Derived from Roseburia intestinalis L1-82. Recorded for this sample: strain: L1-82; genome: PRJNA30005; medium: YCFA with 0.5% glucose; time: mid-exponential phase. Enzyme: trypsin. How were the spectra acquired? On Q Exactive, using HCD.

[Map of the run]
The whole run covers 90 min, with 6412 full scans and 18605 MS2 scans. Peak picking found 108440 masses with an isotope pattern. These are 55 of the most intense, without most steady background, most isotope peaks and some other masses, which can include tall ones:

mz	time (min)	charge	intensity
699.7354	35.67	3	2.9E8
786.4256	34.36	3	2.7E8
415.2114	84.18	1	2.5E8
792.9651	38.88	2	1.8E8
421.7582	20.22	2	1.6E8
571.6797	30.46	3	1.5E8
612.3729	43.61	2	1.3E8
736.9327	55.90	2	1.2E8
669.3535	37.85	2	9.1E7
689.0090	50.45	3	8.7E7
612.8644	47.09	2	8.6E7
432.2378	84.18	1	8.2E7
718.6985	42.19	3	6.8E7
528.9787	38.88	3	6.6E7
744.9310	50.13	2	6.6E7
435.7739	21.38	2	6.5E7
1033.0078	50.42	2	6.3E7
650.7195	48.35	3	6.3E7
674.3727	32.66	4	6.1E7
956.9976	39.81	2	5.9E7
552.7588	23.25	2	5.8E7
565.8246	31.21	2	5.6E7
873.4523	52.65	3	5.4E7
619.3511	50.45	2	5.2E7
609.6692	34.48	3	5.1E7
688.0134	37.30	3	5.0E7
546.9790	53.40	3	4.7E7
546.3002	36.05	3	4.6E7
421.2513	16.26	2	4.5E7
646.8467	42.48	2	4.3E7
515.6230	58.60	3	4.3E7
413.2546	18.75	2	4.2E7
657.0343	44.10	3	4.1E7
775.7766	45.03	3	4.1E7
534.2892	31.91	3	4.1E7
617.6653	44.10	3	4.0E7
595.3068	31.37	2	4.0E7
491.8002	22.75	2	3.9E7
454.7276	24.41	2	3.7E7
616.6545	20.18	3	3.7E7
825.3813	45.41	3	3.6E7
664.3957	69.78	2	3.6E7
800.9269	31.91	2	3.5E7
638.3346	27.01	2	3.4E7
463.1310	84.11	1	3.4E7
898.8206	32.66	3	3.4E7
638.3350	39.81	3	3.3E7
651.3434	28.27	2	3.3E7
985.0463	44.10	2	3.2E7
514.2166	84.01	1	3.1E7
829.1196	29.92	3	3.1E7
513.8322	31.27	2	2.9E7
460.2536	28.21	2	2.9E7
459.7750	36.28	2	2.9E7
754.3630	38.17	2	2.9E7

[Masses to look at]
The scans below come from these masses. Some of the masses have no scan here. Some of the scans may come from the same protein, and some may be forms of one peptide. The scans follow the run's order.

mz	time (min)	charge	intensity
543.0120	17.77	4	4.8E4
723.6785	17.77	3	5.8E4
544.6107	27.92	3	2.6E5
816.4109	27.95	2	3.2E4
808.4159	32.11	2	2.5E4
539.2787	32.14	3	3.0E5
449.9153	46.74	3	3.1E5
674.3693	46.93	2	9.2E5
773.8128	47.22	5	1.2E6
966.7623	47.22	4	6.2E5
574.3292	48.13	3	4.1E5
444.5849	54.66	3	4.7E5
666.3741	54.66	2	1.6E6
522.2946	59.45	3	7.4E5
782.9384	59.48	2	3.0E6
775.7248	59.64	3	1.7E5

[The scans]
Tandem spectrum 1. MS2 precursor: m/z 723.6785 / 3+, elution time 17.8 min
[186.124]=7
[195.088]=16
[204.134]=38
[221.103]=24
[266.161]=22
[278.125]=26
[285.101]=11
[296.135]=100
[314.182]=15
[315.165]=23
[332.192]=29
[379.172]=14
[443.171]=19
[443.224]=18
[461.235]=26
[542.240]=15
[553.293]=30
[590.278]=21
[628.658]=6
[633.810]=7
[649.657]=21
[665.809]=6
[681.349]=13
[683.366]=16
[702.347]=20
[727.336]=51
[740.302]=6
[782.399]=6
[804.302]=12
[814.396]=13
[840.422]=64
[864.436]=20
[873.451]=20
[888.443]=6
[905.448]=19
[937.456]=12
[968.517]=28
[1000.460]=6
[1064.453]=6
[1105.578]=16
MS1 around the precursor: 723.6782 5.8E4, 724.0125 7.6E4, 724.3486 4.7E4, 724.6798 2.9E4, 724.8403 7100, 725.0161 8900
Best candidate: TGHM[Oxidation]VM[Oxidation]DLFHKLHEEQGK, 99%
Protein: ABC transporter ATP-binding protein YknY (yknY_4, A0AAQ2Z7F8)
Peak annotations:
y2-H2O 186.124
internal GH 195.088
y2 204.134
internal HK 266.161
b3-H2O 278.125
internal HM[Oxidation] 285.101
b3 296.135
y3-H2O 314.182
y3-NH3 315.165
y3 332.192
b4-CH4SO 379.172
b4 443.171
y4-H2O 443.224
y4 461.235
b5 542.240
y9++ 553.293
y5 590.278
y11++ 683.366
precursor-CH4SO+++ 702.347
y6 727.336
b7-CH4SO 740.302
y13-CH4SO++ 782.399
b7 804.302
y13++ 814.396
y7 840.422
y15-CH4SO++ 905.448
y15++ 937.456
y8 968.517
b9-CH4SO 1000.460
b9 1064.453
y9 1105.578

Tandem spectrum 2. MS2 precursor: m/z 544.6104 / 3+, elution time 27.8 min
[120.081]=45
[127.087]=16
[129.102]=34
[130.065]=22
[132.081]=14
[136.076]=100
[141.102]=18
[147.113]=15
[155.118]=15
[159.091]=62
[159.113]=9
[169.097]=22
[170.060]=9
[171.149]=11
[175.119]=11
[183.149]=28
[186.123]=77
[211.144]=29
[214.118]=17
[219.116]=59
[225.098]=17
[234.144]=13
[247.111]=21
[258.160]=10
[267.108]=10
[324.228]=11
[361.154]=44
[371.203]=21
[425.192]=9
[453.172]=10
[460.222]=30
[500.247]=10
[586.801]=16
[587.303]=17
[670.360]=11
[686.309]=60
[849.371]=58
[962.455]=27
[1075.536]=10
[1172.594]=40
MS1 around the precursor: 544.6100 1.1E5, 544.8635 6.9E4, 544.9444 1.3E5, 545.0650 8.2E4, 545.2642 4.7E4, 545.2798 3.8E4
Best candidate: NVM[Oxidation]VPLLYGEEHSK, 99%
Protein: ABC transporter ATP-binding protein YknY (yknY_4, A0AAQ2Z7F8)
Peak annotations:
y1-H2O 129.102
imm Y 136.076
y1 147.113
internal PL-CO 183.149
a2 186.123
internal PL 211.144
b2 214.118
internal VM[Oxidation]-CO 219.116
internal HS 225.098
y2 234.144
internal VM[Oxidation] 247.111
internal EH 267.108
internal PLL 324.228
b3 361.154
y3 371.203
y7++ 425.192
internal GEEH 453.172
b4 460.222
y4 500.247
y10++ 586.801
y10++ isotope 587.303
b6 670.360
y6 686.309
y7 849.371
y8 962.455
y9 1075.536
y10 1172.594

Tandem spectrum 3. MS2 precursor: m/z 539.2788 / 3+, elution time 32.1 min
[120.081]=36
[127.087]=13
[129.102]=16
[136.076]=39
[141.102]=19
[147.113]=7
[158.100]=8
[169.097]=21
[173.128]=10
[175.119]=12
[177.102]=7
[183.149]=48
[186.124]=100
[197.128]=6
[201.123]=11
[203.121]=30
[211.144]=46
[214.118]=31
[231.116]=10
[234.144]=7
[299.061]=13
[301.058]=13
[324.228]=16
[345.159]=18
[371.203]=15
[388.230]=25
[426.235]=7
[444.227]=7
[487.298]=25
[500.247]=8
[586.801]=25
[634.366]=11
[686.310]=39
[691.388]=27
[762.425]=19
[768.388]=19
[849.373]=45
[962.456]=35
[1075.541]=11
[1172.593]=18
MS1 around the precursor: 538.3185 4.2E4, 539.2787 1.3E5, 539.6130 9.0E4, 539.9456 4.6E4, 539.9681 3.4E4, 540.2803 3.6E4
Compared with scan 2, the neutral mass is about 15.99 Da lighter. Recurring here: that scan's y3, y4, y6, y7, y8, y9, y10 and y10++. Shifted by that mass: that scan's b3 to 345.159, b4 to 444.227.
Best candidate: NVMVPLLYGEEHSK, 99%
Protein: ABC transporter ATP-binding protein YknY (yknY_4, A0AAQ2Z7F8)
Peak annotations:
y1-H2O 129.102
imm Y 136.076
y1 147.113
y3-H2O++ 177.102
internal PL-CO 183.149
a2 186.124
internal VP 197.128
internal VM-CO 203.121
internal PL 211.144
b2 214.118
internal VM 231.116
y2 234.144
internal PLL 324.228
b3 345.159
y3 371.203
b4 444.227
y4 500.247
y10++ 586.801
y6 686.310
y7 849.373
y8 962.456
y9 1075.541
y10 1172.593

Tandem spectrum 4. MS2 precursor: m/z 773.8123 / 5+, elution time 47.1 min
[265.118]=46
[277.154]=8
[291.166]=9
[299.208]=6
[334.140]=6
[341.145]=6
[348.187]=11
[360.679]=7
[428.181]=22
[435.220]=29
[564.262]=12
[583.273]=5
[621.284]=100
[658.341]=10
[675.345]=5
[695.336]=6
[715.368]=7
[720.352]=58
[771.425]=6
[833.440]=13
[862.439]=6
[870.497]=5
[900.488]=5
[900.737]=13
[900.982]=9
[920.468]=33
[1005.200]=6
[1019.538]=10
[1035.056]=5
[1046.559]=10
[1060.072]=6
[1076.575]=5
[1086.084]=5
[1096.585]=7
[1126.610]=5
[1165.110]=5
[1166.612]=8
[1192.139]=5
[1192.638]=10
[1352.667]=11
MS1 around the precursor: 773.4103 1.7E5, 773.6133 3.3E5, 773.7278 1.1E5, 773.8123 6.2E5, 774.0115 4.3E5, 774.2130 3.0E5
Best candidate: TYYLGKPNELEILHGINLTVNKGEFVSIVGESGSGK at M+2, 95%
Protein: ABC transporter ATP-binding protein YknY (yknY_4, A0AAQ2Z7F8)
Peak annotations:
b2 265.118
internal YL 277.154
y3 291.166
internal LGK 299.208
internal GEF 334.140
internal PNE 341.145
y4 348.187
y8++ 360.679
b3 428.181
y5 435.220
y6 564.262
internal PNELE 583.273
y7 621.284
y8 720.352
y9 833.440
y10 920.468
y11 1019.538
b18++ 1035.056
y30+++ 1046.559
b19-H2O++ 1076.575
y22++ 1096.585
b20-NH3++ 1126.610
y23++ 1165.110
y12 1166.612
b21++ 1192.139
b21++ isotope 1192.638
y14 1352.667

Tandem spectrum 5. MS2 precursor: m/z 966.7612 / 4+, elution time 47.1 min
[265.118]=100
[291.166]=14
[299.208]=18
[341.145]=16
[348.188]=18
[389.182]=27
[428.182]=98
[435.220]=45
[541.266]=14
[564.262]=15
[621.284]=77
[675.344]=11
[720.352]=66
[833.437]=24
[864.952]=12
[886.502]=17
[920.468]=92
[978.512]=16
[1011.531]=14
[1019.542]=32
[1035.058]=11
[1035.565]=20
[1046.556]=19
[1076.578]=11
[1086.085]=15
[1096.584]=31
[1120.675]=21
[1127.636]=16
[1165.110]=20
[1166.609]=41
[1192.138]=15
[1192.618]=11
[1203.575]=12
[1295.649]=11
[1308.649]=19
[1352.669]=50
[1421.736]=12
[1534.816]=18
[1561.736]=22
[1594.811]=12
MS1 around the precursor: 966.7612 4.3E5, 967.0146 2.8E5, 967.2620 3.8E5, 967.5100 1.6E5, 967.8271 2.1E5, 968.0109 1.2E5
Best candidate: TYYLGKPNELEILHGINLTVNKGEFVSIVGESGSGK at M+1, 99%
Protein: ABC transporter ATP-binding protein YknY (yknY_4, A0AAQ2Z7F8)
Peak annotations:
b2 265.118
y3 291.166
internal LGK 299.208
internal PNE 341.145
y4 348.188
b3 428.182
y5 435.220
b4 541.266
y6 564.262
y7 621.284
y8 720.352
y9 833.437
b15++ 864.952
y10 920.468
b17++ 978.512
y20++ 1011.531
y11 1019.542
b18++ 1035.058
b18++ isotope 1035.565
y30+++ 1046.556
b19-H2O++ 1076.578
y22++ 1096.584
y23++ 1165.110
y12 1166.609
b21++ 1192.138
y13 1295.649
b11 1308.649
y14 1352.669
b12 1421.736
b13 1534.816
y16 1594.811

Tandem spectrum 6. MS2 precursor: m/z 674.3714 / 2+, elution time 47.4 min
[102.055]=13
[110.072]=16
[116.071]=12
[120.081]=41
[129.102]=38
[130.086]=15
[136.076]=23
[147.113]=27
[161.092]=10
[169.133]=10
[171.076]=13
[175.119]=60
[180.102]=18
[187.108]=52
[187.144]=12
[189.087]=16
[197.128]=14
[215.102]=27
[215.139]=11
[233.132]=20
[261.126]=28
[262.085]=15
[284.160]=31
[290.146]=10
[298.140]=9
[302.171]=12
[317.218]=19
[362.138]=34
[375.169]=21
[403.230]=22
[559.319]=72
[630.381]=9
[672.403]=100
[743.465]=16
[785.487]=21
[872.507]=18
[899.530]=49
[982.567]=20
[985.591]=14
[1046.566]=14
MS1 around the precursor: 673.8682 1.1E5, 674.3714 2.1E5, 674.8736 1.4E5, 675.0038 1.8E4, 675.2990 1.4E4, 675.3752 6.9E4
Best candidate: STLM[Oxidation]NIIGVLDR, 99%
Protein: ABC transporter ATP-binding protein YknY (yknY_4, A0AAQ2Z7F8)
Peak annotations:
a2 161.092
b2-H2O 171.076
y1 175.119
internal TL-CO 187.144
b2 189.087
internal TL-H2O 197.128
internal TL 215.139
internal LM[Oxidation]-CO 233.132
internal LM[Oxidation] 261.126
internal M[Oxidation]N 262.085
b3-H2O 284.160
y2 290.146
b3 302.171
internal LM[Oxidation]N 375.169
y3 403.230
y5 559.319
y6 672.403
y7 785.487
y8 899.530
y9-CH4SO 982.567
y9 1046.566

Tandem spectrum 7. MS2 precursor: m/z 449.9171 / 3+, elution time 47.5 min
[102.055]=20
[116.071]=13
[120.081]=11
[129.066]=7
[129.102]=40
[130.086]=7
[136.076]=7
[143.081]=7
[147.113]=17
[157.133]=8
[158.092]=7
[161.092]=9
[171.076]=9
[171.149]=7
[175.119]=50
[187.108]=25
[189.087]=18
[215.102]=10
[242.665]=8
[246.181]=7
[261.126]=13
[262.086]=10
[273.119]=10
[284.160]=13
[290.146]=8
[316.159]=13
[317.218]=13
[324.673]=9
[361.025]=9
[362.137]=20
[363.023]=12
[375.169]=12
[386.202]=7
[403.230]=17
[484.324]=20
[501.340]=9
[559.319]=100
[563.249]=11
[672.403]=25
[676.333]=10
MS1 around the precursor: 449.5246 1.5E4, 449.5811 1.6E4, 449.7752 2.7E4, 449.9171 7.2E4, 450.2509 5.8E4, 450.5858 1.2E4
Same neutral mass as scan 6, at another charge and at about the same time. Shared peaks include that scan's b2, y1, y2, y3, y5 and y6.
Best candidate: STLM[Oxidation]NIIGVLDR, 99%
Protein: ABC transporter ATP-binding protein YknY (yknY_4, A0AAQ2Z7F8)
Peak annotations:
y1-NH3 158.092
a2 161.092
b2-H2O 171.076
y1 175.119
b2 189.087
internal LM[Oxidation] 261.126
internal M[Oxidation]N 262.086
y2-NH3 273.119
b3-H2O 284.160
y2 290.146
internal LM[Oxidation]N 375.169
y3-NH3 386.202
y3 403.230
y5 559.319
b5 563.249
y6 672.403
b6 676.333

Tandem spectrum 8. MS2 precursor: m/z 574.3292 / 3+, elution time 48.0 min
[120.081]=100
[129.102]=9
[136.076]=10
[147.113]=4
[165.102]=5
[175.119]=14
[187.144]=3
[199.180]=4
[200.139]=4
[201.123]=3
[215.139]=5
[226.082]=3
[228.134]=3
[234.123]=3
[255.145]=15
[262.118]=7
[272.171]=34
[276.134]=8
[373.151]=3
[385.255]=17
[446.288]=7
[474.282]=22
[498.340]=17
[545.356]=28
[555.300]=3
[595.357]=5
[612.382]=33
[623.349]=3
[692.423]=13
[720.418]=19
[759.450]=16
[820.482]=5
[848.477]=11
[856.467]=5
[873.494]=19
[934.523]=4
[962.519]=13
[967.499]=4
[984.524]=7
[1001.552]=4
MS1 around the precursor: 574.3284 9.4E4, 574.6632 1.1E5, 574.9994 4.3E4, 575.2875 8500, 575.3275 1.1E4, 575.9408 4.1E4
Best candidate: RIGFVFQNFNLLPR, 99%
Protein: ABC transporter ATP-binding protein YknY (yknY_4, A0AAQ2Z7F8)
Peak annotations:
imm F 120.081
y1 175.119
internal NL-CO 200.139
internal NL 228.134
internal NF-CO 234.123
y2-NH3 255.145
internal NF 262.118
y2 272.171
internal FQ 276.134
y3 385.255
a4 446.288
b4 474.282
y4 498.340
b9++ 555.300
y5-NH3 595.357
y5 612.382
a6 692.423
b6 720.418
y6 759.450
a7 820.482
b7 848.477
y7-NH3 856.467
y7 873.494
a8 934.523
b8 962.519
y8-NH3 984.524
y8 1001.552

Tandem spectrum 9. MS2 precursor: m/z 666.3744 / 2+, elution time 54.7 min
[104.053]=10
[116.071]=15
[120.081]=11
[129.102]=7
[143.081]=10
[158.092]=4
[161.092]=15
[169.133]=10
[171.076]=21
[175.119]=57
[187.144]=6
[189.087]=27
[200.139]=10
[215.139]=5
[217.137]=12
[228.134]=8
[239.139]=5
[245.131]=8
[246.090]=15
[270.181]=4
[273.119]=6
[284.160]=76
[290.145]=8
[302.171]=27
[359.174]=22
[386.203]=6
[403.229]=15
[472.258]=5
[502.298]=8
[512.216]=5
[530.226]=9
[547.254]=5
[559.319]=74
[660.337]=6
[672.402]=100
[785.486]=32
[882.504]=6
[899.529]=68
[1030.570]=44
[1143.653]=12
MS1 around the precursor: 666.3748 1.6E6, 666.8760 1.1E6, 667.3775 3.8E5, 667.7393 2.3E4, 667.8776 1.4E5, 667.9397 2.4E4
Compared with scan 6, this peptide measures about 15.99 Da lighter. Shared peaks include that scan's b3, y1, y2, y3, y5, y6, y7 and y8. Moved by the same mass: scan 6's y9 to 1030.570.
Best candidate: STLMNIIGVLDR, 99%
Protein: ABC transporter ATP-binding protein YknY (yknY_4, A0AAQ2Z7F8)
Peak annotations:
imm M 104.053
y1-NH3 158.092
a2 161.092
b2-H2O 171.076
y1 175.119
internal TL-CO 187.144
b2 189.087
internal NI-CO 200.139
internal TL 215.139
internal LM-CO 217.137
internal NI 228.134
internal LM 245.131
internal MN 246.090
internal IGV 270.181
y2-NH3 273.119
b3-H2O 284.160
y2 290.145
b3 302.171
internal LMN 359.174
y3-NH3 386.203
y3 403.229
internal LMNI 472.258
y4 502.298
b5-NH3 530.226
b5 547.254
y5 559.319
b6 660.337
y6 672.402
y7 785.486
y8-NH3 882.504
y8 899.529
y9 1030.570
y10 1143.653

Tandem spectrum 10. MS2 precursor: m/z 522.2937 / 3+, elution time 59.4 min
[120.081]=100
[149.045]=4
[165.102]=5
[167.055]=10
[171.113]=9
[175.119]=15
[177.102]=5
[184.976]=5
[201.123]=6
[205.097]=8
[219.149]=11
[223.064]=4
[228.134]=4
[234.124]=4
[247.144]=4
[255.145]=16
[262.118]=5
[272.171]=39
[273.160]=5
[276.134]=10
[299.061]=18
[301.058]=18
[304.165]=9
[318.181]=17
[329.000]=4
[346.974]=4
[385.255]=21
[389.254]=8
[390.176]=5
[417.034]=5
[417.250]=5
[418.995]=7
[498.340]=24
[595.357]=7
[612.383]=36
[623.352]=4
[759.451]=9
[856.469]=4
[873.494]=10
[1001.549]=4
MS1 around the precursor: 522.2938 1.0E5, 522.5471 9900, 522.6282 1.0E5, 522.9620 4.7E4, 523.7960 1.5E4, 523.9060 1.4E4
Compared with scan 8, this peptide measures about 156.11 Da lighter. The peaks in common include that scan's y1, y2, y3, y4, y5, y6, y7 and y8. Shifted by that mass: that scan's b4 to 318.181 (b3 here).
Best candidate: IGFVFQNFNLLPR, 99%
Protein: ABC transporter ATP-binding protein YknY (yknY_4, A0AAQ2Z7F8)
Peak annotations:
imm F 120.081
b2 171.113
y1 175.119
internal GF-CO 177.102
internal GF 205.097
internal FV-CO 219.149
internal NL 228.134
internal NF-CO 234.124
internal FV 247.144
y2-NH3 255.145
internal NF 262.118
y2 272.171
internal FQ 276.134
internal GFV 304.165
b3 318.181
y3 385.255
a4 389.254
internal FQN 390.176
b4 417.250
y4 498.340
y5-NH3 595.357
y5 612.383
y6 759.451
y7-NH3 856.469
y7 873.494
y8 1001.549

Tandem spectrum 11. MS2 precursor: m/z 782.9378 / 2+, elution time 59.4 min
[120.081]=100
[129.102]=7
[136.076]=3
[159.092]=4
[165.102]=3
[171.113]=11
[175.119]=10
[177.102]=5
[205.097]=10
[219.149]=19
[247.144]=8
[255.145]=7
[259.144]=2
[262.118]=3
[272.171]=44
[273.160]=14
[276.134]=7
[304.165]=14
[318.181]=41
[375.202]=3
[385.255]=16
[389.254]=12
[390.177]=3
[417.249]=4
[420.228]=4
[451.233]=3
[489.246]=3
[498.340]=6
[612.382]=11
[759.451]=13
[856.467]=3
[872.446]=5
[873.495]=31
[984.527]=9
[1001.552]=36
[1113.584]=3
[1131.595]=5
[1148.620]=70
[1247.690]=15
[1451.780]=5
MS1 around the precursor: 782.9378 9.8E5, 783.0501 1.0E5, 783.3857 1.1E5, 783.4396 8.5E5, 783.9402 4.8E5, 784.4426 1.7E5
The same neutral mass as scan 10, at another charge and at about the same time. Recurring here: scan 10's y1, y2, y3, y4, y5, y6, y7 and y8.
Best candidate: IGFVFQNFNLLPR, 99%
Protein: ABC transporter ATP-binding protein YknY (yknY_4, A0AAQ2Z7F8)
Peak annotations:
imm F 120.081
b2 171.113
y1 175.119
internal GF-CO 177.102
internal GF 205.097
internal FV-CO 219.149
internal FV 247.144
y2-NH3 255.145
internal NF 262.118
y2 272.171
internal FQ 276.134
internal GFV 304.165
b3 318.181
internal VFQ 375.202
y3 385.255
a4 389.254
internal FQN 390.177
b4 417.249
internal GFVF 451.233
internal VFQN 489.246
y4 498.340
y5 612.382
y6 759.451
y7-NH3 856.467
y7 873.495
y8-NH3 984.527
y8 1001.552
y9-NH3 1131.595
y9 1148.620
y10 1247.690
y12 1451.780

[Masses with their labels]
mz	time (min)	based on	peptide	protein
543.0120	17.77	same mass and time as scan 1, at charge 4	TGHM[Oxidation]VM[Oxidation]DLFHKLHEEQGK	ABC transporter ATP-binding protein YknY (A0AAQ2Z7F8)
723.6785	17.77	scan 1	TGHM[Oxidation]VM[Oxidation]DLFHKLHEEQGK	ABC transporter ATP-binding protein YknY (A0AAQ2Z7F8)
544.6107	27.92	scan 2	NVM[Oxidation]VPLLYGEEHSK	ABC transporter ATP-binding protein YknY (A0AAQ2Z7F8)
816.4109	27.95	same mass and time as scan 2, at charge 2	NVM[Oxidation]VPLLYGEEHSK	ABC transporter ATP-binding protein YknY (A0AAQ2Z7F8)
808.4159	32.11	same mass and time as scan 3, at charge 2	NVMVPLLYGEEHSK	ABC transporter ATP-binding protein YknY (A0AAQ2Z7F8)
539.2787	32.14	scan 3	NVMVPLLYGEEHSK	ABC transporter ATP-binding protein YknY (A0AAQ2Z7F8)
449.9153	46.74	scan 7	STLM[Oxidation]NIIGVLDR	ABC transporter ATP-binding protein YknY (A0AAQ2Z7F8)
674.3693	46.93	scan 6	STLM[Oxidation]NIIGVLDR	ABC transporter ATP-binding protein YknY (A0AAQ2Z7F8)
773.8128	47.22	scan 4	TYYLGKPNELEILHGINLTVNKGEFVSIVGESGSGK at M+2	ABC transporter ATP-binding protein YknY (A0AAQ2Z7F8)
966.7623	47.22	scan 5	TYYLGKPNELEILHGINLTVNKGEFVSIVGESGSGK at M+1	ABC transporter ATP-binding protein YknY (A0AAQ2Z7F8)
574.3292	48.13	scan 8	RIGFVFQNFNLLPR	ABC transporter ATP-binding protein YknY (A0AAQ2Z7F8)
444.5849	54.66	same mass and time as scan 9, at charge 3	STLMNIIGVLDR	ABC transporter ATP-binding protein YknY (A0AAQ2Z7F8)
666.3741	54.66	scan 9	STLMNIIGVLDR	ABC transporter ATP-binding protein YknY (A0AAQ2Z7F8)
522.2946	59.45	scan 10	IGFVFQNFNLLPR	ABC transporter ATP-binding protein YknY (A0AAQ2Z7F8)
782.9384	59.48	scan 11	IGFVFQNFNLLPR	ABC transporter ATP-binding protein YknY (A0AAQ2Z7F8)
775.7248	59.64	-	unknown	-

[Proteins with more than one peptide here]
- Scans 1, 2, 3, 4, 5, 6, 7, 8, 9, 10 and 11: 6 peptides of ABC transporter ATP-binding protein YknY (yknY_4, A0AAQ2Z7F8). These scans cover residues 14-61, 89-102, 108-121 and 181-198 of its 232 residues.